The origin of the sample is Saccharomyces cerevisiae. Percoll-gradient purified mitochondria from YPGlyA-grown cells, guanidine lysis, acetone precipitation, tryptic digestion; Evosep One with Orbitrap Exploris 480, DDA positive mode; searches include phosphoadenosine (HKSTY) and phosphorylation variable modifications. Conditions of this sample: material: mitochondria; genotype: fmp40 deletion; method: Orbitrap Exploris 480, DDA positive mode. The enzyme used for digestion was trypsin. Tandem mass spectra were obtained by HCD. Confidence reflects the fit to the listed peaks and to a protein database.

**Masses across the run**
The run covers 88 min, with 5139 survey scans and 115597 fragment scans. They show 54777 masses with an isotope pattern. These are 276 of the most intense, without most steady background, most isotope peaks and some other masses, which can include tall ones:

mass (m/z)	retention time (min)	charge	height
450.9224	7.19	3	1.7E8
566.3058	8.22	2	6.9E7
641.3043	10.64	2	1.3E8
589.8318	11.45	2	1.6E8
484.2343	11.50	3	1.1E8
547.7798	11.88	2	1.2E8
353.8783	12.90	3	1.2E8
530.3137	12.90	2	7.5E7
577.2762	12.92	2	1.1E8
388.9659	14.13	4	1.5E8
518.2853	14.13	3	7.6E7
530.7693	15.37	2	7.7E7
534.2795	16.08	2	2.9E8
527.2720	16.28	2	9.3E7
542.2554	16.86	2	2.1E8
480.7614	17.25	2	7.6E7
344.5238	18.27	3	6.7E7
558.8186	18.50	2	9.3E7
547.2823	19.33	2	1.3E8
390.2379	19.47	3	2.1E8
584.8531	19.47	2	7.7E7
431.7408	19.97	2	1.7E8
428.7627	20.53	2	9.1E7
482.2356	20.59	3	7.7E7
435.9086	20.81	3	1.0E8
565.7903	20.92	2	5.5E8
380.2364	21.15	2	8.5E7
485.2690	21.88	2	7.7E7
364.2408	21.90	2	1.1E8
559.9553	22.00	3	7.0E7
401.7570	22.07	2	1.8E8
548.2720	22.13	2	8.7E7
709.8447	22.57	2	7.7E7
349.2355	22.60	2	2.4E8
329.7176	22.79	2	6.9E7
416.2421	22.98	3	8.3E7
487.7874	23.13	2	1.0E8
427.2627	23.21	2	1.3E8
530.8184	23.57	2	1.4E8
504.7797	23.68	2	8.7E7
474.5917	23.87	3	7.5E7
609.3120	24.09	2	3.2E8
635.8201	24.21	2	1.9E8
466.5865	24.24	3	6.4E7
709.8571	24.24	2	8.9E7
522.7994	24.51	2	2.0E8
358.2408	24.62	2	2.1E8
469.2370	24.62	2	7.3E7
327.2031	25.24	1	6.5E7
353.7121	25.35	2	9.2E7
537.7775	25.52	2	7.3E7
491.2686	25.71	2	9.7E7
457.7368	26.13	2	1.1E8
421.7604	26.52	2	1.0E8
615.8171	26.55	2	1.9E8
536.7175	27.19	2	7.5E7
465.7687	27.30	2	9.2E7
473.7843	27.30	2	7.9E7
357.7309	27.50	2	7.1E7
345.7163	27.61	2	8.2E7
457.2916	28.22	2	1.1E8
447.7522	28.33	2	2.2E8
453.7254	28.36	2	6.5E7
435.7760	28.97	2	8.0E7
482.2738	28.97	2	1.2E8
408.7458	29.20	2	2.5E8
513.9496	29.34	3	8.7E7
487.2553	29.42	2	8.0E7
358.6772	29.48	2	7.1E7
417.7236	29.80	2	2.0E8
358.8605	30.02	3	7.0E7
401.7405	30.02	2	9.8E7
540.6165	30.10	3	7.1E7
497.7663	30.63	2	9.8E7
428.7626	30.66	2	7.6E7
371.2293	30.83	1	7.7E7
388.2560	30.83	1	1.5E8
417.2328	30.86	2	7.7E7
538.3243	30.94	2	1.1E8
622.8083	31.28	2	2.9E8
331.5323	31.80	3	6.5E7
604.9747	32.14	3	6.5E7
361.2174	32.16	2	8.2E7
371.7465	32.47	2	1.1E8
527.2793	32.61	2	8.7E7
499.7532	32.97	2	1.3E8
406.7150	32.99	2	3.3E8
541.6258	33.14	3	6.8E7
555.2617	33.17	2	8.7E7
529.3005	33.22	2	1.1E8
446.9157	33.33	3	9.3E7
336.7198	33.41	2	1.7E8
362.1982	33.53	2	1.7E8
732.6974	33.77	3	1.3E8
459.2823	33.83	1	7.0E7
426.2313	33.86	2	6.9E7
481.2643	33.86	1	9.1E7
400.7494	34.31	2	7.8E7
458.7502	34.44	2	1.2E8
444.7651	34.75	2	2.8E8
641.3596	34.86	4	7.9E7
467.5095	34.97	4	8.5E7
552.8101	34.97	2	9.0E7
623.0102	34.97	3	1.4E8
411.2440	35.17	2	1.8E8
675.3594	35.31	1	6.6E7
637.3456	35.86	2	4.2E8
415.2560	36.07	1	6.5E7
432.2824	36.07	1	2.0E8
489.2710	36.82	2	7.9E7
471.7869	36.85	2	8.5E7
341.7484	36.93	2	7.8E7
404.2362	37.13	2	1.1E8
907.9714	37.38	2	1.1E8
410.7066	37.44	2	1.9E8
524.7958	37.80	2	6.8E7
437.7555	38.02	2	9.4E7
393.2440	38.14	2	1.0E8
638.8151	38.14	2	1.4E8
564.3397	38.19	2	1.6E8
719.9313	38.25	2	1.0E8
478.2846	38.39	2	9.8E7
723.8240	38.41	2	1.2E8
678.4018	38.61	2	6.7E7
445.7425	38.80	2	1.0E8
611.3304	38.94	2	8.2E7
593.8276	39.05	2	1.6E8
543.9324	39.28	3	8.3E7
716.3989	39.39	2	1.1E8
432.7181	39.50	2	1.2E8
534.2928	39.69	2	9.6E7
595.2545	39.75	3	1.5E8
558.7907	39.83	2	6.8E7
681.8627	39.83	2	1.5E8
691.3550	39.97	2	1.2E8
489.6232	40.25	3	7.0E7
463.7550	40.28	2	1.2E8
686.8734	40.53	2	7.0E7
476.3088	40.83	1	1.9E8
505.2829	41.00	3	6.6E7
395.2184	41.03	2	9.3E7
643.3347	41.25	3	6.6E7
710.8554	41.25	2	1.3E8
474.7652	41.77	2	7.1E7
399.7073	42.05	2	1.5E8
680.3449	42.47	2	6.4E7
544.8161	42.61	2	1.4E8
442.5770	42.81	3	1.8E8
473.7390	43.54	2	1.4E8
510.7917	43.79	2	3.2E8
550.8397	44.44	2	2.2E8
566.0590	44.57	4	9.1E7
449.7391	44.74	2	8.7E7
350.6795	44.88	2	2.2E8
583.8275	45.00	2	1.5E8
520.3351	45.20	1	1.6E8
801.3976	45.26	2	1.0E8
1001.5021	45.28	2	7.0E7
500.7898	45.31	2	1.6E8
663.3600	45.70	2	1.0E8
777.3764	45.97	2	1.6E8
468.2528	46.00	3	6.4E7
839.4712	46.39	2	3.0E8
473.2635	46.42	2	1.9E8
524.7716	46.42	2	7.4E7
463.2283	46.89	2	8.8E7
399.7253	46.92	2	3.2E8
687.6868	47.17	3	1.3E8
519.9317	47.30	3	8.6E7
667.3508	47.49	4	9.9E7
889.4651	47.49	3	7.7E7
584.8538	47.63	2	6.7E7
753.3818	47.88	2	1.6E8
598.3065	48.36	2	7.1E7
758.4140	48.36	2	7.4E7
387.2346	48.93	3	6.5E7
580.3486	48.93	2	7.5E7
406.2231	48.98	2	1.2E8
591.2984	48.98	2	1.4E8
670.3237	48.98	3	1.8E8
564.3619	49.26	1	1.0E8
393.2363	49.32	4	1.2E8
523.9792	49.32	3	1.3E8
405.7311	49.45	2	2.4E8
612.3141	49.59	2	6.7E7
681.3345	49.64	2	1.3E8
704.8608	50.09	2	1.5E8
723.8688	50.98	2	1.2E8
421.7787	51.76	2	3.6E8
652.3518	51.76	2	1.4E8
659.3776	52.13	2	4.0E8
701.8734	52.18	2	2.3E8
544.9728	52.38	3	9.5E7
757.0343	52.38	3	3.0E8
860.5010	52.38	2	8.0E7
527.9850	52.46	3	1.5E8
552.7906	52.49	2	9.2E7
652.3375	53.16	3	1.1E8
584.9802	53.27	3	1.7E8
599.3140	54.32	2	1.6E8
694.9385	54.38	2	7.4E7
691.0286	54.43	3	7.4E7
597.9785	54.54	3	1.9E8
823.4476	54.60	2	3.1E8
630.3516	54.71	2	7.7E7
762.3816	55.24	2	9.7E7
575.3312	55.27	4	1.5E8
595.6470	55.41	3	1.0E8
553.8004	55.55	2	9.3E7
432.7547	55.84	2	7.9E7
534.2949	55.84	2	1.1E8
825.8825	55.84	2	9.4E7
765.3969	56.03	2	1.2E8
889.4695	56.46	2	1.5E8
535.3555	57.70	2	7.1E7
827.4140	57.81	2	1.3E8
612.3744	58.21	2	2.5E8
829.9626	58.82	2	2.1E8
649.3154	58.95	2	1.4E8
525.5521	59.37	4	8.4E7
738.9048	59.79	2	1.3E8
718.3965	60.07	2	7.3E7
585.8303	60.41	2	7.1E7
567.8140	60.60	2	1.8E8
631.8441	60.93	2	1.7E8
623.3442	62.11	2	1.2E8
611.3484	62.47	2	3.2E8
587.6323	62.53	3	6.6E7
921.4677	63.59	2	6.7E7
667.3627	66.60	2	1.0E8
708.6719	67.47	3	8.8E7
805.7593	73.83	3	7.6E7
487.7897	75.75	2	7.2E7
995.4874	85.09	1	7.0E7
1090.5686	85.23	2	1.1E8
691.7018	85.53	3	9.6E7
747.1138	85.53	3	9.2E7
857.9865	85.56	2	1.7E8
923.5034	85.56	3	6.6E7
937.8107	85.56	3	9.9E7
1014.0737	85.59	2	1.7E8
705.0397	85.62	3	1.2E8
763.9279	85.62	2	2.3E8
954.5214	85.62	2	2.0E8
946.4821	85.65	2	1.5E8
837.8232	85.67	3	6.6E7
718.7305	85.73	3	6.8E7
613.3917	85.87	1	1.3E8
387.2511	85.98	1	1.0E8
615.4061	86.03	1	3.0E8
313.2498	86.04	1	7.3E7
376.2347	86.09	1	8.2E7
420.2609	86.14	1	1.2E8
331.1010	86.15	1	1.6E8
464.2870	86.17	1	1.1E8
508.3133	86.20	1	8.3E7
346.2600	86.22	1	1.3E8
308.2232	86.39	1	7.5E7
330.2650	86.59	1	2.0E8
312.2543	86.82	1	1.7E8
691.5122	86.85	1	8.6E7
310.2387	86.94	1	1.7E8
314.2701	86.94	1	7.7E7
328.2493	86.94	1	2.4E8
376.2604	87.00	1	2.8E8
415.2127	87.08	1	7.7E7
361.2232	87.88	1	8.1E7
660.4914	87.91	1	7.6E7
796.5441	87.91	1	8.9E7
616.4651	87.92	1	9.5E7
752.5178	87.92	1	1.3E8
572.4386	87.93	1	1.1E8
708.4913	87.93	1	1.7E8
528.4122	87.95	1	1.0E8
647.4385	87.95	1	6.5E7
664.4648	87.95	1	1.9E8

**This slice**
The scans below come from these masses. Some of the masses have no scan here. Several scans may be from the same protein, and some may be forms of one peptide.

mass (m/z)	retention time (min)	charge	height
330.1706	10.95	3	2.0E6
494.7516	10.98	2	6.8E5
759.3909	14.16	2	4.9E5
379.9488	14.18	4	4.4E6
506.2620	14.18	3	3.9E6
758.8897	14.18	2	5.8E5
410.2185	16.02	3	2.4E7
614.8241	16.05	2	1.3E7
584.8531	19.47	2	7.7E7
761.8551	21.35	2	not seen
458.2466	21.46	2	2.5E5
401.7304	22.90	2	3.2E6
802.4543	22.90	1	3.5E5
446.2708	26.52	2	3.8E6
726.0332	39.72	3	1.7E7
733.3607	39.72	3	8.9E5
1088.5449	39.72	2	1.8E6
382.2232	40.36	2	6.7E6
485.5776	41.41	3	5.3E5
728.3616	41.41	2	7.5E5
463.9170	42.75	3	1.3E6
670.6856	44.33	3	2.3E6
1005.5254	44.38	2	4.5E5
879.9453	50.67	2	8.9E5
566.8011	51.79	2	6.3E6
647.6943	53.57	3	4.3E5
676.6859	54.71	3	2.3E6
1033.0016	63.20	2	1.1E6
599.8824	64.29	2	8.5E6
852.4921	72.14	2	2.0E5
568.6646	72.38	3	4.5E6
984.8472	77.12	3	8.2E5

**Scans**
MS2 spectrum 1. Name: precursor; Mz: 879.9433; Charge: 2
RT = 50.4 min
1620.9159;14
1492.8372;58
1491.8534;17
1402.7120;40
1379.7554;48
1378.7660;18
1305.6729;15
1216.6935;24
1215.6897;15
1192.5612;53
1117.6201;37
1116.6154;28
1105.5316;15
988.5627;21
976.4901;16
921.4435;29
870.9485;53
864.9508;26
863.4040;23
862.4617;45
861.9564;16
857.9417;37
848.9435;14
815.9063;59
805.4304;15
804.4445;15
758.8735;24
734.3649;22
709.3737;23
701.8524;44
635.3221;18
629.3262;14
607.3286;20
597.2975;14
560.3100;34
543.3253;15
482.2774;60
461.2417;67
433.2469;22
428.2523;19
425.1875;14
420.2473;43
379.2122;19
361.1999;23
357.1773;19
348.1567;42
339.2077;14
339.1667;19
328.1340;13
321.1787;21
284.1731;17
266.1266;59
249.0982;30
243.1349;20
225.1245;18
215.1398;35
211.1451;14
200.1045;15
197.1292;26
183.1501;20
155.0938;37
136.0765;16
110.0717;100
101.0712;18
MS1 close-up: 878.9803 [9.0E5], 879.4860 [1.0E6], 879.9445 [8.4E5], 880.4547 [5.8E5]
Peak assignments:
| m/z | ion |
|---|---|
| 284.1731 | y2 |
| 482.2774 | y4 |
| 597.2975 | y5 |
| 734.3649 | y6 |
| 863.4040 | y7 |
| 976.4901 | y8 |
| 1105.5316 | y9 |
| 1192.5612 | y10 |
| 1402.7120 | y12 |
| 701.8524 | y12(2+) |
| 758.8735 | y13(2+) |
| 243.1349 | b2 |
| 357.1773 | b3 |
| 225.1245 | b2-H2O |
| 339.1667 | b3-H2O |
| 215.1398 | a2 |
| 870.9485 | precursor-H2O(2+) |
| 110.0717 | imm. H |
Peptide call: EINPLSEIEHDPTHK 99%
From: Succinate--CoA ligase [ADP-forming] subunit beta, mitochondrial (LSC2, P53312)

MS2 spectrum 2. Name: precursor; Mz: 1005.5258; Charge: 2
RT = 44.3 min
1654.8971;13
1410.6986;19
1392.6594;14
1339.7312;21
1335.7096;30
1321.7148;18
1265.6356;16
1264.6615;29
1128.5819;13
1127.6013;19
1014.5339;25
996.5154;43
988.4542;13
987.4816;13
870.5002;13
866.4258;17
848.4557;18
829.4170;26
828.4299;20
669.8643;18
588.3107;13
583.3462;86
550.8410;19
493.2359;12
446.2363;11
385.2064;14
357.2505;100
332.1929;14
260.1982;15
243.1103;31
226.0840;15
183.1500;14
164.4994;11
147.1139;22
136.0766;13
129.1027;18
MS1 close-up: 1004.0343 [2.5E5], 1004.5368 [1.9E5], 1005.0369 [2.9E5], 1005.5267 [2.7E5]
Peak assignments:
| m/z | ion |
|---|---|
| 147.1139 | y1 |
| 260.1982 | y2 |
| 357.2505 | y3 |
| 583.3462 | y5 |
| 870.5002 | y8 |
| 1127.6013 | y10 |
| 1264.6615 | y11 |
| 1335.7096 | y12 |
| 243.1103 | b2 |
| 129.1027 | y1-H2O |
| 226.0840 | b2-NH3 |
| 866.4258 | b8-NH3 |
| 996.5154 | precursor-H2O(2+) |
Peptide call: QNITAFAHEQSSIPEPLK 99%
From: Large ribosomal subunit protein uL13m (MRPL23, Q12487)

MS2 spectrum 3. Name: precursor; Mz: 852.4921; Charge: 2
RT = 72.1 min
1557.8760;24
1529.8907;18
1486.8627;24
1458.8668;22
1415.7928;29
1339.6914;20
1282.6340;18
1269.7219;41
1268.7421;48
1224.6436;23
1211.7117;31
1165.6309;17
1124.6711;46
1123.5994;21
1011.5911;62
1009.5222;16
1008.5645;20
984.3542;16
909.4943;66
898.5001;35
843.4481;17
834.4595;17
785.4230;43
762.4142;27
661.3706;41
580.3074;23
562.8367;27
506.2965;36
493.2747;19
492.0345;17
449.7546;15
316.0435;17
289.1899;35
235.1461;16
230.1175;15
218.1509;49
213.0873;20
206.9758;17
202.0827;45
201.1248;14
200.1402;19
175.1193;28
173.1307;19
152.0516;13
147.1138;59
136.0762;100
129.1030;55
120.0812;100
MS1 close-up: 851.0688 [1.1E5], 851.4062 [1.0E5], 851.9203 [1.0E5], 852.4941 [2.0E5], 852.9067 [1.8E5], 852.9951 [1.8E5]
Peak assignments:
| m/z | ion |
|---|---|
| 147.1138 | y1 |
| 218.1509 | y2 |
| 289.1899 | y3 |
| 493.2747 | y5 |
| 580.3074 | y6 |
| 785.4230 | b7 |
| 898.5001 | b8 |
| 449.7546 | b8(2+) |
| 1011.5911 | b9 |
| 506.2965 | b9(2+) |
| 1124.6711 | b10 |
| 562.8367 | b10(2+) |
| 1211.7117 | b11 |
| 1268.7421 | b12 |
| 1415.7928 | b13 |
| 1557.8760 | b15 |
| 129.1030 | y1-H2O |
| 200.1402 | y2-H2O |
| 201.1248 | y2-NH3 |
| 120.0812 | imm. F |
Peptide call: RGILETDLLLSGFAAK 99%
From: Succinate dehydrogenase assembly factor 2, mitochondrial (SDH5, Q08230)

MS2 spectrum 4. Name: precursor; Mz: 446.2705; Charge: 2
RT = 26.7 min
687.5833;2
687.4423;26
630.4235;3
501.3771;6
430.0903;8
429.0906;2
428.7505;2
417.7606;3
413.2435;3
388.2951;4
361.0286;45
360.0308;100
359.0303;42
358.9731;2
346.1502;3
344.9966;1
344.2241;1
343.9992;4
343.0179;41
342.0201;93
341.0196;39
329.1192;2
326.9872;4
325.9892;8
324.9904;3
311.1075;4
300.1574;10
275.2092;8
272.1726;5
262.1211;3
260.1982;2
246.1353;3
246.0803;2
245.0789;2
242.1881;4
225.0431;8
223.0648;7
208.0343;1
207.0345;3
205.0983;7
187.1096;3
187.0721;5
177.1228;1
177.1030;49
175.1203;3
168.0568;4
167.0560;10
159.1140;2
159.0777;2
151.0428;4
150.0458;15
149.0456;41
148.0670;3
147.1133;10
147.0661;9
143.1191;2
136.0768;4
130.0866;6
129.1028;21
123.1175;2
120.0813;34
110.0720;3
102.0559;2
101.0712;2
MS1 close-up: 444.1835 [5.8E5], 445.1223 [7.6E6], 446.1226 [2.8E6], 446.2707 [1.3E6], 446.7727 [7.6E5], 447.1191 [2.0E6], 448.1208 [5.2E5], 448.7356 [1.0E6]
Peak assignments:
| m/z | ion |
|---|---|
| 147.1133 | y1 |
| 275.2092 | y2 |
| 388.2951 | y3 |
| 501.3771 | y4 |
| 630.4235 | y5 |
| 687.4423 | y6 |
| 344.2241 | y6(2+) |
| 417.7606 | y7(2+) |
| 205.0983 | b2 |
| 262.1211 | b3 |
| 129.1028 | y1-H2O |
| 130.0866 | y1-NH3 |
| 177.1030 | a2 |
| 300.1574 | internal GEI |
| 413.2435 | internal GEIL |
| 102.0559 | imm. E |
| 120.0813 | imm. F |
Peptide call: GFGEILKK 99%
From: Large ribosomal subunit protein uL13m (MRPL23, Q12487)

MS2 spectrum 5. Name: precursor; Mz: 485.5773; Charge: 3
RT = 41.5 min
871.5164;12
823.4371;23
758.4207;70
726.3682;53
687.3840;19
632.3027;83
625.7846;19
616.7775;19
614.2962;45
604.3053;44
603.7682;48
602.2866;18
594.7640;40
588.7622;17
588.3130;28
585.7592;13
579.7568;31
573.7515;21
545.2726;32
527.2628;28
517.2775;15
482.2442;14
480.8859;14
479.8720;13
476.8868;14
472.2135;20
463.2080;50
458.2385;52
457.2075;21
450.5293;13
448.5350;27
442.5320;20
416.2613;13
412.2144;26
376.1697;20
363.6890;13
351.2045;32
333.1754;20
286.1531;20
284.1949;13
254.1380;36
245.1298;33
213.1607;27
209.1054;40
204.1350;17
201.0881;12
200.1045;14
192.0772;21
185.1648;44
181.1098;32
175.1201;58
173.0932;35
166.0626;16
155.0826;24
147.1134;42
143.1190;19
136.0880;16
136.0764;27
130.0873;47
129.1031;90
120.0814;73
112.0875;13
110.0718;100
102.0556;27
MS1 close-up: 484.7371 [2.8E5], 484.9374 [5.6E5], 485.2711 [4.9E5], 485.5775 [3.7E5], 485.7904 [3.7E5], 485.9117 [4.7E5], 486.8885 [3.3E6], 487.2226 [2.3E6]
Peak assignments:
| m/z | ion |
|---|---|
| 147.1134 | y1 |
| 204.1350 | y2 |
| 351.2045 | y3 |
| 482.2442 | y4 |
| 726.3682 | y6 |
| 363.6890 | y6(2+) |
| 412.2144 | y7(2+) |
| 458.2385 | b4 |
| 545.2726 | b5 |
| 632.3027 | b6 |
| 129.1031 | y1-H2O |
| 130.0873 | y1-NH3 |
| 527.2628 | b5-H2O |
| 614.2962 | b6-H2O |
| 517.2775 | a5 |
| 604.3053 | a6 |
| 376.1697 | internal PFM |
| 112.0875 | imm. R-NH3 |
| 120.0814 | imm. F |
Peptide call: RVSDSSPPFMFGK 99%
From: Fatty aldehyde dehydrogenase HFD1 (HFD1, Q04458)

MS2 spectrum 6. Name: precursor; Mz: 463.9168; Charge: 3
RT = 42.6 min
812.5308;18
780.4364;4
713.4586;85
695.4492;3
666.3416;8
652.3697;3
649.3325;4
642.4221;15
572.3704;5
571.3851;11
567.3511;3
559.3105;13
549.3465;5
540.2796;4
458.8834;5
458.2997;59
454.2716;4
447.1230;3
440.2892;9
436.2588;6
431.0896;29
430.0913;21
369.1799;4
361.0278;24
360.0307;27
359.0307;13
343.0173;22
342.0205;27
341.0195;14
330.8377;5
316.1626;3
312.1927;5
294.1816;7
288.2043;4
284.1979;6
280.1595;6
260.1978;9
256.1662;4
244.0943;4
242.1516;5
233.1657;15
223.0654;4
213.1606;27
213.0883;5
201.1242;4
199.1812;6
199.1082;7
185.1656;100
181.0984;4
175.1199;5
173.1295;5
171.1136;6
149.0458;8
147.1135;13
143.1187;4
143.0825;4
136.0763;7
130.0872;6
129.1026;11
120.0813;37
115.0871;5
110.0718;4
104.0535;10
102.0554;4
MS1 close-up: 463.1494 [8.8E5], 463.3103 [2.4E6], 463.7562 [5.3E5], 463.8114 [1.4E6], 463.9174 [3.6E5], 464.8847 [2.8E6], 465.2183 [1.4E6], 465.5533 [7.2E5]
Peak assignments:
| m/z | ion |
|---|---|
| 147.1135 | y1 |
| 559.3105 | y5 |
| 280.1595 | y5(2+) |
| 129.1026 | y1-H2O |
| 130.0872 | y1-NH3 |
| 369.1799 | b3-H2O |
| 102.0554 | a1 |
| 104.0535 | imm. M |
Peptide call: EKEILSMPDLSK 60%
From: Succinate dehydrogenase assembly factor 2, mitochondrial (SDH5, Q08230), if the peptide is right

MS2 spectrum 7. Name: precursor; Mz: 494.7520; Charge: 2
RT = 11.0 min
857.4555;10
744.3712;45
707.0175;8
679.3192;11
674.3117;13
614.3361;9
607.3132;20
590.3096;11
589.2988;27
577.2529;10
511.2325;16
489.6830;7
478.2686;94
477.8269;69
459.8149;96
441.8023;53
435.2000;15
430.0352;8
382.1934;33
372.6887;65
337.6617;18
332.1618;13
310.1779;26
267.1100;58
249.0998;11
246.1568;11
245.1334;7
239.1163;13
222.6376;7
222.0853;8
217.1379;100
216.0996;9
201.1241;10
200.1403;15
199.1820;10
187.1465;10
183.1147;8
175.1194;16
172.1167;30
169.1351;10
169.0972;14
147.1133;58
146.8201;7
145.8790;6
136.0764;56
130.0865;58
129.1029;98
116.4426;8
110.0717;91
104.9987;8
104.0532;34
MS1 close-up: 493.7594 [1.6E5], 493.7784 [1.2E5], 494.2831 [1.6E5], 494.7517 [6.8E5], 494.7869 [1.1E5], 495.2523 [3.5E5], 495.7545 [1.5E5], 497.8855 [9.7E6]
Peak assignments:
| m/z | ion |
|---|---|
| 147.1133 | y1 |
| 310.1779 | y2 |
| 478.2686 | y4 |
| 607.3132 | y5 |
| 744.3712 | y6 |
| 372.6887 | y6(2+) |
| 857.4555 | y7 |
| 245.1334 | b2 |
| 382.1934 | b3 |
| 511.2325 | b4 |
| 679.3192 | b6 |
| 129.1029 | y1-H2O |
| 130.0865 | y1-NH3 |
| 589.2988 | y5-H2O |
| 217.1379 | a2 |
| 169.0972 | internal PA |
| 239.1163 | internal HE-CO |
| 249.0998 | internal HE-H2O |
| 267.1100 | internal HE |
| 332.1618 | internal PAY |
| 435.2000 | internal HEPA |
| 104.0532 | imm. M |
| 110.0717 | imm. H |
| 136.0764 | imm. Y |
Peptide call: MIHEPAYK 99%
From: Fatty aldehyde dehydrogenase HFD1 (HFD1, Q04458)

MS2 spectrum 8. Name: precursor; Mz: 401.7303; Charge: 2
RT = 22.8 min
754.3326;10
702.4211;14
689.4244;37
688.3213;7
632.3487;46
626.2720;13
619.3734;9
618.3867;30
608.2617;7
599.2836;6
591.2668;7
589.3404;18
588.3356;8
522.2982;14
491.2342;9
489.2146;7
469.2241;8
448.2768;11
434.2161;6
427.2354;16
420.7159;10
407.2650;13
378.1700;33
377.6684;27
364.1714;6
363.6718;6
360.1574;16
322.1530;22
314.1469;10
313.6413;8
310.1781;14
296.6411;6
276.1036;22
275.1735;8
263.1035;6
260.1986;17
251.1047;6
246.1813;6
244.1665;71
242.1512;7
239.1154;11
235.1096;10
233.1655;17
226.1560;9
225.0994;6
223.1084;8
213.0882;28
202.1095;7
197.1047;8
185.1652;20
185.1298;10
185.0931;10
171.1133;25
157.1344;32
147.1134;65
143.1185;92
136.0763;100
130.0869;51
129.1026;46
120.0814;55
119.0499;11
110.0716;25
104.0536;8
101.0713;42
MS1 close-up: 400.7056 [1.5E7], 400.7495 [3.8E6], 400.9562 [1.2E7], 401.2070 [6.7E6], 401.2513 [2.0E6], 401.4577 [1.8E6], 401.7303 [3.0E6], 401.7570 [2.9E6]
Peak assignments:
| m/z | ion |
|---|---|
| 147.1134 | y1 |
| 244.1665 | y2 |
| 632.3487 | y6 |
| 171.1133 | b2 |
| 129.1026 | y1-H2O |
| 130.0869 | y1-NH3 |
| 226.1560 | y2-H2O |
| 143.1185 | a2 |
| 276.1036 | internal SGM |
| 104.0536 | imm. M |
Peptide call: AVSGMLPK 85%
From: Large ribosomal subunit protein uL13m (MRPL23, Q12487)

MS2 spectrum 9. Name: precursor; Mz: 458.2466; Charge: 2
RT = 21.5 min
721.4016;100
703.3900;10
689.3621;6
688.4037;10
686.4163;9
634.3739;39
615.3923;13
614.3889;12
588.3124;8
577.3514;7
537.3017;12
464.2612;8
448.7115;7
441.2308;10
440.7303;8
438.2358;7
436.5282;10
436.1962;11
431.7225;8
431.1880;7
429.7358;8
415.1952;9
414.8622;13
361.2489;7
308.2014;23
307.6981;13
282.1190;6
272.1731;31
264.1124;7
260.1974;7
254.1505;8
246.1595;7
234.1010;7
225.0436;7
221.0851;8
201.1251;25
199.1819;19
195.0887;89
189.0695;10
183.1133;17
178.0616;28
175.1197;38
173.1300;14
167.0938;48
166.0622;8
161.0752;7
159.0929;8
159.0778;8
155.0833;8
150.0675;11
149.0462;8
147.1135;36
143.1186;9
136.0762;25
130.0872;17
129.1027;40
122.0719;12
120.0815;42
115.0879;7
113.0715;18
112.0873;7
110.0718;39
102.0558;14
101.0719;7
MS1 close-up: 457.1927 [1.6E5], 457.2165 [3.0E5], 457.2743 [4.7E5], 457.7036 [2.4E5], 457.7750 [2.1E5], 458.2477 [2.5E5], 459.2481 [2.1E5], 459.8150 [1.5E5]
Peak assignments:
| m/z | ion |
|---|---|
| 175.1197 | y1 |
| 246.1595 | y2 |
| 464.2612 | y4 |
| 577.3514 | y5 |
| 634.3739 | y6 |
| 721.4016 | y7 |
| 429.7358 | y8(2+) |
| 195.0887 | b2 |
| 282.1190 | b3 |
| 703.3900 | y7-H2O |
| 264.1124 | b3-H2O |
| 167.0938 | a2 |
| 110.0718 | imm. H |
| 112.0873 | imm. R-NH3 |
| 120.0815 | imm. F |
Peptide call: GHSGLAFAR 99%
From: Large ribosomal subunit protein uL13m (MRPL23, Q12487)

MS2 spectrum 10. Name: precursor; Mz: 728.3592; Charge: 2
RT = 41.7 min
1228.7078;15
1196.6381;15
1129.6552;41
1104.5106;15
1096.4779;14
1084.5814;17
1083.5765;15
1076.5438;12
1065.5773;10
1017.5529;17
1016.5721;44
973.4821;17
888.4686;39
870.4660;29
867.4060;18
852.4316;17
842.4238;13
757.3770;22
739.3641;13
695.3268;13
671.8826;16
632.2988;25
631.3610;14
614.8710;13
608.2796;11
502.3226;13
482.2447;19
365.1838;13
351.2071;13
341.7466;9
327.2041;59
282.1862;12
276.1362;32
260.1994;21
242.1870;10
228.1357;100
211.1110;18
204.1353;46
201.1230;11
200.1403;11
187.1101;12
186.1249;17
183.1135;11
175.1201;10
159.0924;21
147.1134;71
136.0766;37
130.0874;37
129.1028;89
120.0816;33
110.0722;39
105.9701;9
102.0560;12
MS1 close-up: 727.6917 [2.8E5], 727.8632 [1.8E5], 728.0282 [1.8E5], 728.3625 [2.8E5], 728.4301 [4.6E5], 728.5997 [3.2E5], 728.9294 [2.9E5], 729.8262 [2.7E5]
Peak assignments:
| m/z | ion |
|---|---|
| 147.1134 | y1 |
| 204.1353 | y2 |
| 351.2071 | y3 |
| 482.2447 | y4 |
| 632.2988 | b6 |
| 365.1838 | b7(2+) |
| 973.4821 | b9 |
| 1104.5106 | b10 |
| 129.1028 | y1-H2O |
| 130.0874 | y1-NH3 |
| 186.1249 | y2-H2O |
| 187.1101 | y2-NH3 |
| 120.0816 | imm. F |
Peptide call: RVSDSSPPFMFGK isolated at M+1 90%
From: Fatty aldehyde dehydrogenase HFD1 (HFD1, Q04458)

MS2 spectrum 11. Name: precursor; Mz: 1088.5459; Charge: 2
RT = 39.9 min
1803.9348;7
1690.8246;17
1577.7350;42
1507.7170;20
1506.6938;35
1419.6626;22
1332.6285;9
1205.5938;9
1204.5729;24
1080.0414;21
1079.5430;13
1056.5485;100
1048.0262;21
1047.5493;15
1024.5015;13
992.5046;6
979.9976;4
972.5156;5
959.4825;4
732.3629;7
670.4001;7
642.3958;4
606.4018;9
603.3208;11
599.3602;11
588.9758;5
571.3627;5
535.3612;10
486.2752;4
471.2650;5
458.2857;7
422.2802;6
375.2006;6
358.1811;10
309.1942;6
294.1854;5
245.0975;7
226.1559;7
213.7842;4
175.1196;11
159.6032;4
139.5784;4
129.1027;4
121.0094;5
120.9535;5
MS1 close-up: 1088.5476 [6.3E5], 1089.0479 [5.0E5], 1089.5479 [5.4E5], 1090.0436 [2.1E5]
Peak assignments:
| m/z | ion |
|---|---|
| 175.1196 | y1 |
| 375.2006 | y3 |
| 603.3208 | y5 |
| 732.3629 | y6 |
| 959.4825 | y8 |
| 1204.5729 | y11 |
| 1332.6285 | y12 |
| 1419.6626 | y13 |
| 1506.6938 | y14 |
| 1577.7350 | y15 |
| 1690.8246 | y16 |
| 1024.5015 | y19(2+) |
| 226.1559 | b2 |
| 486.2752 | b4 |
| 599.3602 | b5 |
| 670.4001 | b6 |
| 972.5156 | b9 |
| 992.5046 | y19-CH4SO(2+) |
| 309.1942 | b3-CH4SO |
| 422.2802 | b4-CH4SO |
| 535.3612 | b5-CH4SO |
| 606.4018 | b6-CH4SO |
| 458.2857 | a4 |
| 571.3627 | a5 |
| 1056.5485 | precursor-CH4SO(2+) |
| 1079.5430 | precursor-H2O(2+) |
| 1080.0414 | precursor-NH3(2+) |
| 245.0975 | internal PM(+15.99) |
| 358.1811 | internal PM(+15.99)I |
| 471.2650 | internal PM(+15.99)II |
Peptide call: KPM(+15.99)IIASSQGGMNIEEVAER 99%
From: Succinate--CoA ligase [ADP-forming] subunit beta, mitochondrial (LSC2, P53312)

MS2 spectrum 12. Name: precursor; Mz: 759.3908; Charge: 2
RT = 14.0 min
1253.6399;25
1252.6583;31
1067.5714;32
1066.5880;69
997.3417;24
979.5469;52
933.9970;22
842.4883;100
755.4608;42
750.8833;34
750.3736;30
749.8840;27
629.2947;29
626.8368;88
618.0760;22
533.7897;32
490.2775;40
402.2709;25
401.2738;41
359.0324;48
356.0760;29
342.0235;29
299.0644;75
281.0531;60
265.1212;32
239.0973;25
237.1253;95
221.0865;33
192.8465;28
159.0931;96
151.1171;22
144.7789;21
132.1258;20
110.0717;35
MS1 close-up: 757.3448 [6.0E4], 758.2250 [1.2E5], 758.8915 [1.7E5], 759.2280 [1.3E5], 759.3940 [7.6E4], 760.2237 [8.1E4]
Peak assignments:
| m/z | ion |
|---|---|
| 755.4608 | y7 |
| 842.4883 | y8 |
| 979.5469 | y9 |
| 490.2775 | y9(2+) |
| 1066.5880 | y10 |
| 533.7897 | y10(2+) |
| 1252.6583 | y11 |
| 626.8368 | y11(2+) |
| 265.1212 | b2 |
| 629.2947 | b11(2+) |
| 237.1253 | a2 |
| 749.8840 | precursor-H2O(2+) |
| 750.3736 | precursor-NH3(2+) |
| 110.0717 | imm. H |
| 159.0931 | imm. W |
Peptide call: TYWSHSGRPGQLK isolated at M+1 99%
From: Large ribosomal subunit protein uL13m (MRPL23, Q12487)

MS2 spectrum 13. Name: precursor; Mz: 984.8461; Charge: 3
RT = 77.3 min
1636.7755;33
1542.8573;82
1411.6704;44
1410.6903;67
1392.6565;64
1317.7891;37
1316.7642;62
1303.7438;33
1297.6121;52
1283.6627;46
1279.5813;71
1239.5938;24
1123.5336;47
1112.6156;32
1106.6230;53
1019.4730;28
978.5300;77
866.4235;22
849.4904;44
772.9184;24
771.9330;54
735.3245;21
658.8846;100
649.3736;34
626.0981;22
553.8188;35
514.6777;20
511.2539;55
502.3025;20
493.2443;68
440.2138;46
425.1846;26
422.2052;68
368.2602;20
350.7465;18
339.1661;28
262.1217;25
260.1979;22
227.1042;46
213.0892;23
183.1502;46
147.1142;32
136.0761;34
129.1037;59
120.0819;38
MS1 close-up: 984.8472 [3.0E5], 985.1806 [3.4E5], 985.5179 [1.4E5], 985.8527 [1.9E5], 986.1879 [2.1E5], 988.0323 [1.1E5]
Peak assignments:
| m/z | ion |
|---|---|
| 147.1142 | y1 |
| 260.1979 | y2 |
| 502.3025 | y4 |
| 649.3736 | y5 |
| 849.4904 | y7 |
| 978.5300 | y8 |
| 1106.6230 | y9 |
| 553.8188 | y9(2+) |
| 1316.7642 | y11 |
| 658.8846 | y11(2+) |
| 1542.8573 | y13 |
| 771.9330 | y13(2+) |
| 339.1661 | b3 |
| 440.2138 | b4 |
| 511.2539 | b5 |
| 866.4235 | b8 |
| 1123.5336 | b10 |
| 1297.6121 | b12 |
| 1410.6903 | b13 |
| 1636.7755 | b15 |
| 129.1037 | y1-H2O |
| 422.2052 | b4-H2O |
| 493.2443 | b5-H2O |
| 1279.5813 | b12-H2O |
| 1392.6565 | b13-H2O |
| 227.1042 | internal PE |
| 262.1217 | internal FN |
| 120.0819 | imm. F |
Peptide call: (-17.03)-QNITAFAHEQSSIPEPLKESIFNQLK 99%
From: Large ribosomal subunit protein uL13m (MRPL23, Q12487)

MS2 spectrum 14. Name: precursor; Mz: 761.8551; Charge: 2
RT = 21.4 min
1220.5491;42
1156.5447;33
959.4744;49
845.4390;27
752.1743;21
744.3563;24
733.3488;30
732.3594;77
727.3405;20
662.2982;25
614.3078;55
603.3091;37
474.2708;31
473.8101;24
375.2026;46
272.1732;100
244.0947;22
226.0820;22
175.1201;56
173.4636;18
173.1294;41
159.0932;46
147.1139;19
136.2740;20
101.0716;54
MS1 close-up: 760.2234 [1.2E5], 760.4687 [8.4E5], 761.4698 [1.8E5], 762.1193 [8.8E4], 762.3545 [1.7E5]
Against scan 11, this peptide measures about 653.38 Da lighter. Shared peaks include scan 11's y1, y3, y5, y6 and y8.
Peak assignments:
| m/z | ion |
|---|---|
| 175.1201 | y1 |
| 375.2026 | y3 |
| 474.2708 | y4 |
| 603.3091 | y5 |
| 732.3594 | y6 |
| 845.4390 | y7 |
| 959.4744 | y8 |
| 1220.5491 | y11 |
| 727.3405 | b8-CH4SO |
| 101.0716 | imm. Q |
Peptide call: SSQGGM(+15.99)NIEEVAER 90%
From: Succinate--CoA ligase [ADP-forming] subunit beta, mitochondrial (LSC2, P53312)

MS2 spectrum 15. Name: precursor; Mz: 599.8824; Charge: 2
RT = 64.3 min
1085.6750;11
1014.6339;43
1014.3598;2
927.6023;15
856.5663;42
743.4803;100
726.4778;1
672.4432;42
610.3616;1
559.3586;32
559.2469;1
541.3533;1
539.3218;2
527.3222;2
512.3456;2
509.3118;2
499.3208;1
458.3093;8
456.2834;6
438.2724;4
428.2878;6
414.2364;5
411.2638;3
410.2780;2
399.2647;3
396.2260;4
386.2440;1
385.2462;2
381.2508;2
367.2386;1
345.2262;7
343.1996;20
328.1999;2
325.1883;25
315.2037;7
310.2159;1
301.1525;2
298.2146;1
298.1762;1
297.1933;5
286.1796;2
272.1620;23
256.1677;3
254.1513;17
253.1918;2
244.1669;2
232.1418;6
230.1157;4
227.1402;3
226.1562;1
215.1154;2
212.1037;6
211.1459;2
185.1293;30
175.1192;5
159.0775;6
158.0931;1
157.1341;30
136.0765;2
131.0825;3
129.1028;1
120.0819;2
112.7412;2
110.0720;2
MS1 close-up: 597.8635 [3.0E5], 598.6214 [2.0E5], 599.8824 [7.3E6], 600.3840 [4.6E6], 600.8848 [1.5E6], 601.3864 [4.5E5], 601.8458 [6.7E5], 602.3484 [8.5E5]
Peak assignments:
| m/z | ion |
|---|---|
| 175.1192 | y1 |
| 232.1418 | y2 |
| 345.2262 | y3 |
| 458.3093 | y4 |
| 559.3586 | y5 |
| 672.4432 | y6 |
| 743.4803 | y7 |
| 856.5663 | y8 |
| 927.6023 | y9 |
| 1014.6339 | y10 |
| 1085.6750 | y11 |
| 185.1293 | b2 |
| 272.1620 | b3 |
| 343.1996 | b4 |
| 456.2834 | b5 |
| 527.3222 | b6 |
| 158.0931 | y1-NH3 |
| 215.1154 | y2-NH3 |
| 328.1999 | y3-NH3 |
| 541.3533 | y5-H2O |
| 254.1513 | b3-H2O |
| 325.1883 | b4-H2O |
| 438.2724 | b5-H2O |
| 509.3118 | b6-H2O |
| 157.1341 | a2 |
| 244.1669 | a3 |
| 315.2037 | a4 |
| 428.2878 | a5 |
| 131.0825 | internal AS-CO |
| 159.0775 | internal AS |
| 212.1037 | internal ASA-H2O |
| 230.1157 | internal ASA |
| 256.1677 | internal AIA |
| 286.1796 | internal AIT |
| 298.2146 | internal IAI |
| 385.2462 | internal TLIG |
| 399.2647 | internal IAIT |
Peptide call: LASAIAITLIGR 99%
From: Large ribosomal subunit protein uL13m (MRPL23, Q12487)

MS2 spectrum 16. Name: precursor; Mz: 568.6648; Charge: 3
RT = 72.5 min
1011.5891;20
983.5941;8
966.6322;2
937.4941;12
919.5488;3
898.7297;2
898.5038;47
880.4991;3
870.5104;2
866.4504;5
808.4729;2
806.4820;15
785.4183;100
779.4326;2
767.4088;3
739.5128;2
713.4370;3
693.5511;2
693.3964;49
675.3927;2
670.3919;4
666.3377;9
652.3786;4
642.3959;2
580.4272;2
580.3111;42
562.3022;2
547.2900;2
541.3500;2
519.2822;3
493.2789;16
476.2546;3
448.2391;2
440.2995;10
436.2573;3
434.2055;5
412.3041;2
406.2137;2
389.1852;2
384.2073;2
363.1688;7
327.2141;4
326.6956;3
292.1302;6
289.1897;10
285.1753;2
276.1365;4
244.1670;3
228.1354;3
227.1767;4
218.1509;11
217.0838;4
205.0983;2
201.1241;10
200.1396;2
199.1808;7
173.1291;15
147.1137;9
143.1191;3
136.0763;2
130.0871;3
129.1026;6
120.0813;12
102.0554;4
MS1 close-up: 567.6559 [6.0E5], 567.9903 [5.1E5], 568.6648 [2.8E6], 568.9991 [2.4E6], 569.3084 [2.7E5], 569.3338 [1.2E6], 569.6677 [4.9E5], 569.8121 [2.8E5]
Same neutral mass as scan 3, in a different charge state and at about the same time. Recurring here: scan 3's b7, b8, b9, y1, y2, y3, y5 and y6.
Peak assignments:
| m/z | ion |
|---|---|
| 147.1137 | y1 |
| 218.1509 | y2 |
| 289.1897 | y3 |
| 436.2573 | y4 |
| 493.2789 | y5 |
| 580.3111 | y6 |
| 693.3964 | y7 |
| 806.4820 | y8 |
| 327.2141 | b3 |
| 440.2995 | b4 |
| 285.1753 | b5(2+) |
| 670.3919 | b6 |
| 785.4183 | b7 |
| 898.5038 | b8 |
| 1011.5891 | b9 |
| 779.4326 | b15(2+) |
| 129.1026 | y1-H2O |
| 130.0871 | y1-NH3 |
| 200.1396 | y2-H2O |
| 201.1241 | y2-NH3 |
| 476.2546 | y5-NH3 |
| 562.3022 | y6-H2O |
| 652.3786 | b6-H2O |
| 326.6956 | b6-H2O(2+) |
| 767.4088 | b7-H2O |
| 384.2073 | b7-H2O(2+) |
| 880.4991 | b8-H2O |
| 412.3041 | a4 |
| 642.3959 | a6 |
| 870.5104 | a8 |
| 983.5941 | a9 |
| 199.1808 | internal IL-CO |
| 205.0983 | internal GF |
| 217.0838 | internal TD |
| 227.1767 | internal IL |
| 276.1365 | internal GFA |
| 292.1302 | internal SGF |
| 363.1688 | internal SGFA |
| 102.0554 | imm. E |
| 120.0813 | imm. F |
Peptide call: RGILETDLLLSGFAAK 99%
From: Succinate dehydrogenase assembly factor 2, mitochondrial (SDH5, Q08230)

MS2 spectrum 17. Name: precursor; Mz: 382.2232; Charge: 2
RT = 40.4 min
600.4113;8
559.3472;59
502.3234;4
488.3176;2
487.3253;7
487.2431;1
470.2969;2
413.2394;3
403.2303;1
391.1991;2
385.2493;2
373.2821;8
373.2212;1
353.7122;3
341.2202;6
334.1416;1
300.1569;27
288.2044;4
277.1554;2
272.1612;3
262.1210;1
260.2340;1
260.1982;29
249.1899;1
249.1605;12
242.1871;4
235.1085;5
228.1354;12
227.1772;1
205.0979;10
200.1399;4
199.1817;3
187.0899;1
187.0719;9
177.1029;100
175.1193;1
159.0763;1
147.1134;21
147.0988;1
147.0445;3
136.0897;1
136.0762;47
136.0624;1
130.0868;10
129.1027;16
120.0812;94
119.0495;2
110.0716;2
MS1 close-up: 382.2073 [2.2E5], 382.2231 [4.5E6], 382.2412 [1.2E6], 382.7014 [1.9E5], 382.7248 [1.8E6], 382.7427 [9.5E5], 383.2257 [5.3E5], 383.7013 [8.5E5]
Against scan 4, this peptide measures about 128.09 Da lighter. Recurring here: that scan's b2, b3 and y1. Moved by the same mass, divided by the ion's charge: that scan's y3 to 260.1982 (y2 here), y4 to 373.2821 (y3 here), y5 to 502.3234 (y4 here), y6 to 559.3472 (y5 here), y7(2+) to 353.7122 (y6(2+) here).
Peak assignments:
| m/z | ion |
|---|---|
| 147.1134 | y1 |
| 260.1982 | y2 |
| 373.2821 | y3 |
| 502.3234 | y4 |
| 559.3472 | y5 |
| 353.7122 | y6(2+) |
| 205.0979 | b2 |
| 262.1210 | b3 |
| 129.1027 | y1-H2O |
| 130.0868 | y1-NH3 |
| 242.1871 | y2-H2O |
| 187.0899 | b2-H2O |
| 177.1029 | a2 |
| 373.2212 | precursor-H2O(2+) |
| 159.0763 | internal GE-CO |
| 187.0719 | internal GE |
| 199.1817 | internal IL-CO |
| 227.1772 | internal IL |
| 300.1569 | internal GEI |
| 334.1416 | internal FGE |
| 413.2394 | internal GEIL |
| 120.0812 | imm. F |
Peptide call: GFGEILK 99%
From: Large ribosomal subunit protein uL13m (MRPL23, Q12487)

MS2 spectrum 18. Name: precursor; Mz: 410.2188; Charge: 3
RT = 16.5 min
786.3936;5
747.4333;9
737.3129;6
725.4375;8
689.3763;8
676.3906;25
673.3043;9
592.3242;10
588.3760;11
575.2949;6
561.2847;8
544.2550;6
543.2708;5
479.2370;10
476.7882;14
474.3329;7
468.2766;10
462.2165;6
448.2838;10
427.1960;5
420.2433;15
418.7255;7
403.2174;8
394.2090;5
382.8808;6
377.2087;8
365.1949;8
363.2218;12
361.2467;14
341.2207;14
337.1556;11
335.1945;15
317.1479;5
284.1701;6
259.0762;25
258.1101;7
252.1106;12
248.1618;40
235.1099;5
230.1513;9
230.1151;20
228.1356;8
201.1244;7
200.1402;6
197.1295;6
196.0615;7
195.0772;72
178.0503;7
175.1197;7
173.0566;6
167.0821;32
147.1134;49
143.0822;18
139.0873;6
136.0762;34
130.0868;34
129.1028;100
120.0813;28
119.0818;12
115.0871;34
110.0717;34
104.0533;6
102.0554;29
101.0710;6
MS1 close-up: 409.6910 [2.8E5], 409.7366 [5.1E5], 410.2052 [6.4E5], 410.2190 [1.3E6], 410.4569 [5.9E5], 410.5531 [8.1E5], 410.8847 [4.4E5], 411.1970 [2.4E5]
Peak assignments:
| m/z | ion |
|---|---|
| 147.1134 | y1 |
| 248.1618 | y2 |
| 361.2467 | y3 |
| 474.3329 | y4 |
| 588.3760 | y5 |
| 725.4375 | y6 |
| 363.2218 | y6(2+) |
| 420.2433 | y7(2+) |
| 476.7882 | y8(2+) |
| 129.1028 | y1-H2O |
| 130.0868 | y1-NH3 |
| 230.1513 | y2-H2O |
| 468.2766 | y8-NH3(2+) |
| 259.0762 | b2-H2O |
| 737.3129 | b6-H2O |
| 102.0554 | a1 |
| 341.2207 | internal NLI |
| 365.1949 | internal LNH |
| 479.2370 | internal LNHN |
| 104.0533 | imm. M |
| 110.0717 | imm. H |
Peptide call: EM(+15.99)LNHNLITK 99%
From: Succinate--CoA ligase [ADP-forming] subunit beta, mitochondrial (LSC2, P53312)

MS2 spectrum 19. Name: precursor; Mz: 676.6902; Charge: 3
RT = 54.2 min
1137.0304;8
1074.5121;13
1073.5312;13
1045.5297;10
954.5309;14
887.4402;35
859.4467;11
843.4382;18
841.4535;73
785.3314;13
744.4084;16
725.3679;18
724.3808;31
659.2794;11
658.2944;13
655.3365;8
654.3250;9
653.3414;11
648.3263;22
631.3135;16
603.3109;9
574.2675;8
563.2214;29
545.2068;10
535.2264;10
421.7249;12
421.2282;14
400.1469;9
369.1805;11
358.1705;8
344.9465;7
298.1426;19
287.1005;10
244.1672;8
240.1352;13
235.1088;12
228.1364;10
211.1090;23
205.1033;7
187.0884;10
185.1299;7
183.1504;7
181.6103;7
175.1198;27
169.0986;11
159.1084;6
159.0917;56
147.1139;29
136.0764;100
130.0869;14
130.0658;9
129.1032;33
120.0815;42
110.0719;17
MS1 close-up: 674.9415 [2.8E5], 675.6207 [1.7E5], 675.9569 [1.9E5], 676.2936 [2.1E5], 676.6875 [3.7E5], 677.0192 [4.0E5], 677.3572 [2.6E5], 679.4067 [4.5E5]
Peak assignments: no ion series assigned
Peptide call: not identified

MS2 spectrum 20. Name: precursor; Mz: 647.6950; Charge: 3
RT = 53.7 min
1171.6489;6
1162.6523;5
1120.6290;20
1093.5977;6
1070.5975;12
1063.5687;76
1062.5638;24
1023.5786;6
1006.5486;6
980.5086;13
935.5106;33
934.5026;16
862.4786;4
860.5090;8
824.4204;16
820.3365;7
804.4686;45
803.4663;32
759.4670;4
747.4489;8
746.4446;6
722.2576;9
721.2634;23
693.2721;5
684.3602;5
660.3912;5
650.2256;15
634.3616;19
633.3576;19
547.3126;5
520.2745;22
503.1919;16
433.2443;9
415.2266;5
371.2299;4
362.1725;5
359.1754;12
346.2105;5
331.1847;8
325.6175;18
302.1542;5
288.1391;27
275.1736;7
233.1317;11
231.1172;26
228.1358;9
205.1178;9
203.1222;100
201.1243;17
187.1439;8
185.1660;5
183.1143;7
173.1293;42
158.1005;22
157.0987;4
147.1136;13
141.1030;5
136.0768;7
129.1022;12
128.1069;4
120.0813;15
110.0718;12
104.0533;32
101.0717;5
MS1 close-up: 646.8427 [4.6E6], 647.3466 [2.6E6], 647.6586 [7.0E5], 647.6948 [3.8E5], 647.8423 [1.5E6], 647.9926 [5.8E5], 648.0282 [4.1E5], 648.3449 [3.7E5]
Peak assignments:
| m/z | ion |
|---|---|
| 1070.5975 | y9 |
| 1171.6489 | y10 |
| 201.1243 | b2 |
| 520.2745 | b5 |
| 633.3576 | b6 |
| 183.1143 | b2-H2O |
| 173.1293 | a2 |
| 101.0717 | imm. Q |
| 110.0718 | imm. H |
| 120.0813 | imm. F |
Peptide call: SIFTALHTPTQQIQLSR 90%
From: ERMES regulator 1 (MCO6, Q3E828)

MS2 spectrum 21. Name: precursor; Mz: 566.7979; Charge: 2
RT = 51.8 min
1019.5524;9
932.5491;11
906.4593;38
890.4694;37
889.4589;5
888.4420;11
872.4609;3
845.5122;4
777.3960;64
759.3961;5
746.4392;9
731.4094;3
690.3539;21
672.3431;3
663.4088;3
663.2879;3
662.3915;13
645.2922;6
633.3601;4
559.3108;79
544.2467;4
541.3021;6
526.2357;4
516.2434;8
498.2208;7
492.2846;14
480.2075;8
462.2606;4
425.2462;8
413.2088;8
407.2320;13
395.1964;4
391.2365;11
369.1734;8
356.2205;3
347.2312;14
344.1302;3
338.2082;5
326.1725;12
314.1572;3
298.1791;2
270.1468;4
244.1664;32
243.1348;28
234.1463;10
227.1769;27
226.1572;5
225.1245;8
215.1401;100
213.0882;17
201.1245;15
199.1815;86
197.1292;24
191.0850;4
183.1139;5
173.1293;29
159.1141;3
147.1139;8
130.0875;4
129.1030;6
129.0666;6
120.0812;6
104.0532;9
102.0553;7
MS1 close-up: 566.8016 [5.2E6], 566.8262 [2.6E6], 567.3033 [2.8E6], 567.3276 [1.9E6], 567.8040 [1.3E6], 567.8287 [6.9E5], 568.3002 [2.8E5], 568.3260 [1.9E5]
Peak assignments:
| m/z | ion |
|---|---|
| 147.1139 | y1 |
| 234.1463 | y2 |
| 347.2312 | y3 |
| 462.2606 | y4 |
| 559.3108 | y5 |
| 690.3539 | y6 |
| 890.4694 | y8 |
| 243.1348 | b2 |
| 356.2205 | b3 |
| 129.1030 | y1-H2O |
| 130.0875 | y1-NH3 |
| 541.3021 | y5-H2O |
| 672.3431 | y6-H2O |
| 872.4609 | y8-H2O |
| 225.1245 | b2-H2O |
| 338.2082 | b3-H2O |
| 425.2462 | b4-H2O |
| 102.0553 | a1 |
| 215.1401 | a2 |
| 173.1293 | internal LS-CO |
| 183.1139 | internal LS-H2O |
| 199.1815 | internal IL-CO |
| 201.1245 | internal LS |
| 213.0882 | internal PD |
| 227.1769 | internal IL |
| 326.1725 | internal PDL |
| 344.1302 | internal MPD |
| 413.2088 | internal PDLS |
| 104.0532 | imm. M |
Peptide call: EILSMPDLSK 90%
From: Succinate dehydrogenase assembly factor 2, mitochondrial (SDH5, Q08230)

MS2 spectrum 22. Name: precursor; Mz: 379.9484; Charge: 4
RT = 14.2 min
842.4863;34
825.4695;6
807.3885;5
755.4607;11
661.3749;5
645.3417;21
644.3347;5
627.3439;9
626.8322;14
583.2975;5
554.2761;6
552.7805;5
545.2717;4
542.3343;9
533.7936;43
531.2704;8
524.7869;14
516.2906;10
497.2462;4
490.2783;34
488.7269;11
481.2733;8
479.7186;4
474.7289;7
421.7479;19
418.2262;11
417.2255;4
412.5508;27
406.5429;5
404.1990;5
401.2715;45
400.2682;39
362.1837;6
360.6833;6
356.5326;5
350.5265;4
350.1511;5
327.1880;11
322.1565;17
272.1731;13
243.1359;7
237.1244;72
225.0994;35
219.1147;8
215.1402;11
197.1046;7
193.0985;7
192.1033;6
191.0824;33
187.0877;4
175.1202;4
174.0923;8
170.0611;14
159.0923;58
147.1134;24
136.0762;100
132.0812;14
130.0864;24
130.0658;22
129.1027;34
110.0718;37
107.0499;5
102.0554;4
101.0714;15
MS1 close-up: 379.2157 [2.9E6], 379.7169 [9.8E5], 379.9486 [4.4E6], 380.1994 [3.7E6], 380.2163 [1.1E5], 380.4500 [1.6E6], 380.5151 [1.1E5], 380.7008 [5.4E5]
Peak assignments:
| m/z | ion |
|---|---|
| 147.1134 | y1 |
| 542.3343 | y5 |
| 755.4607 | y7 |
| 842.4863 | y8 |
| 421.7479 | y8(2+) |
| 490.2783 | y9(2+) |
| 327.1880 | y9(3+) |
| 533.7936 | y10(2+) |
| 626.8322 | y11(2+) |
| 418.2262 | y11(3+) |
| 129.1027 | y1-H2O |
| 130.0864 | y1-NH3 |
| 825.4695 | y8-NH3 |
| 481.2733 | y9-H2O(2+) |
| 524.7869 | y10-H2O(2+) |
| 479.7186 | b8-NH3(2+) |
| 237.1244 | a2 |
| 197.1046 | internal SH-CO |
| 225.0994 | internal SH |
| 322.1565 | internal YW-CO |
| 350.1511 | internal YW |
| 101.0714 | imm. Q |
| 110.0718 | imm. H |
| 136.0762 | imm. Y |
| 159.0923 | imm. W |
Peptide call: TYWSHSGRPGQLK 99%
From: Large ribosomal subunit protein uL13m (MRPL23, Q12487)

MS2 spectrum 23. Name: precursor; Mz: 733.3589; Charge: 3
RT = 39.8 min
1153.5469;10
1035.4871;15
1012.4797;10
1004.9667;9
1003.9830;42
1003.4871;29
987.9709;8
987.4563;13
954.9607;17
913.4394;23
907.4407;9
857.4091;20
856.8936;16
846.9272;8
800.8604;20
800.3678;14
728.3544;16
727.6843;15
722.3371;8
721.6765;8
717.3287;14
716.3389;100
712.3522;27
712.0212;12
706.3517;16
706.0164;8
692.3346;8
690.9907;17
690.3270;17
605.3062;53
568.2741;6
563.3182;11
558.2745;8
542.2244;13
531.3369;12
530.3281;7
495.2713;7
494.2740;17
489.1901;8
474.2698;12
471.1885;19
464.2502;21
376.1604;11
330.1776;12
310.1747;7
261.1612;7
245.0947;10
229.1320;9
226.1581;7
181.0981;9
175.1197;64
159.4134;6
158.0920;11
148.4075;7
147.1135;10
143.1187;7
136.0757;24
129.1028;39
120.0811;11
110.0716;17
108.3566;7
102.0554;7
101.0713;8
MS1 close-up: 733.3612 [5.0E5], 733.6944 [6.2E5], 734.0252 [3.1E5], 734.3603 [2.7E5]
Peak assignments:
| m/z | ion |
|---|---|
| 175.1197 | y1 |
| 474.2698 | y4 |
| 1035.4871 | y19(2+) |
| 226.1581 | b2 |
| 1012.4797 | b19(2+) |
| 158.0920 | y1-NH3 |
| 1003.4871 | y19-CH4SO(2+) |
| 727.6843 | precursor-NH3(3+) |
| 101.0713 | imm. Q |
| 102.0554 | imm. E |
| 1003.9830 | y19-CH4SO(2+)+i |
Peptide call: KPMIIASSQGGM(+15.99)NIEEVAER plus a sodium ion in place of a proton (+21.982 Da), site not determined 25% / KPM(+15.99)IIASSQGGMNIEEVAER and a sodium ion in place of a proton (+21.982 Da), position not fixed by the fragments 15%
The doubt is over which residue is modified.
From: Succinate--CoA ligase [ADP-forming] subunit beta, mitochondrial (LSC2, P53312), if the peptide is right

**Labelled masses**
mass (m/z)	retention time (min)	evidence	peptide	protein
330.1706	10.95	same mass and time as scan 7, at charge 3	MIHEPAYK	HFD1
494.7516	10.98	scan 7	MIHEPAYK	HFD1
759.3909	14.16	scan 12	TYWSHSGRPGQLK isolated at M+1	MRPL23
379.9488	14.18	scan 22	TYWSHSGRPGQLK	MRPL23
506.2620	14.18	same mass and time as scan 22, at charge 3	TYWSHSGRPGQLK	MRPL23
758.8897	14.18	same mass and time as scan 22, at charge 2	TYWSHSGRPGQLK	MRPL23
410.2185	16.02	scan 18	EM(+15.99)LNHNLITK	LSC2
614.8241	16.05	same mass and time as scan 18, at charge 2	EM(+15.99)LNHNLITK	LSC2
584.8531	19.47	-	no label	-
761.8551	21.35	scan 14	SSQGGM(+15.99)NIEEVAER	LSC2
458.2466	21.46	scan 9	GHSGLAFAR	MRPL23
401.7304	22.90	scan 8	AVSGMLPK	MRPL23
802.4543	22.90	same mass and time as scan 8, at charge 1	AVSGMLPK	MRPL23
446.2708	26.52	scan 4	GFGEILKK	MRPL23
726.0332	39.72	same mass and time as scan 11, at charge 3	KPM(+15.99)IIASSQGGMNIEEVAER	LSC2
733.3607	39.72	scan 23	KPMIIASSQGGM(+15.99)NIEEVAER with a sodium ion in place of a proton (+21.982 Da); the site is not settled (only a guess)	LSC2, if the peptide is right
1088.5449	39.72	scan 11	KPM(+15.99)IIASSQGGMNIEEVAER	LSC2
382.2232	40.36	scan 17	GFGEILK	MRPL23
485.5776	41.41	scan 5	RVSDSSPPFMFGK	HFD1
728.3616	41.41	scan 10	RVSDSSPPFMFGK isolated at M+1	HFD1
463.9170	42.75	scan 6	EKEILSMPDLSK (uncertain)	SDH5, if the peptide is right
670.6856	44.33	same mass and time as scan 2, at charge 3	QNITAFAHEQSSIPEPLK	MRPL23
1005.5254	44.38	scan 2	QNITAFAHEQSSIPEPLK	MRPL23
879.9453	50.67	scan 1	EINPLSEIEHDPTHK	LSC2
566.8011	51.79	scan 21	EILSMPDLSK	SDH5
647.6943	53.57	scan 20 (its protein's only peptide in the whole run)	SIFTALHTPTQQIQLSR	MCO6 (rests on one peptide)
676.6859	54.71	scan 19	no label	-
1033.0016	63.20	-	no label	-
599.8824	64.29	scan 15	LASAIAITLIGR	MRPL23
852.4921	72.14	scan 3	RGILETDLLLSGFAAK	SDH5
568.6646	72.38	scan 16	RGILETDLLLSGFAAK	SDH5
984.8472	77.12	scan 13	(-17.03)-QNITAFAHEQSSIPEPLKESIFNQLK	MRPL23

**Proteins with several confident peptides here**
- Scans 1, 11, 14 and 18: 4 peptides of Succinate--CoA ligase [ADP-forming] subunit beta, mitochondrial (LSC2, P53312). These scans cover residues 112-121, 157-176 and 234-248 of its 427 residues. Scan 23 may belong here too.
- Scans 2, 4, 8, 9, 12, 13, 15, 17 and 22: 8 peptides of Large ribosomal subunit protein uL13m (MRPL23, Q12487). These scans cover residues 6-14, 31-42, 76-88, 100-115 and 138-163 of its 163 residues.
- Scans 3, 16 and 21: 2 peptides of Succinate dehydrogenase assembly factor 2, mitochondrial (SDH5, Q08230). These scans cover residues 76-91 and 151-160 of its 162 residues. Scan 6 may belong here too.
- Scans 5, 7 and 10: 2 peptides of Fatty aldehyde dehydrogenase HFD1 (HFD1, Q04458). These scans cover residues 109-121 and 313-320 of its 532 residues.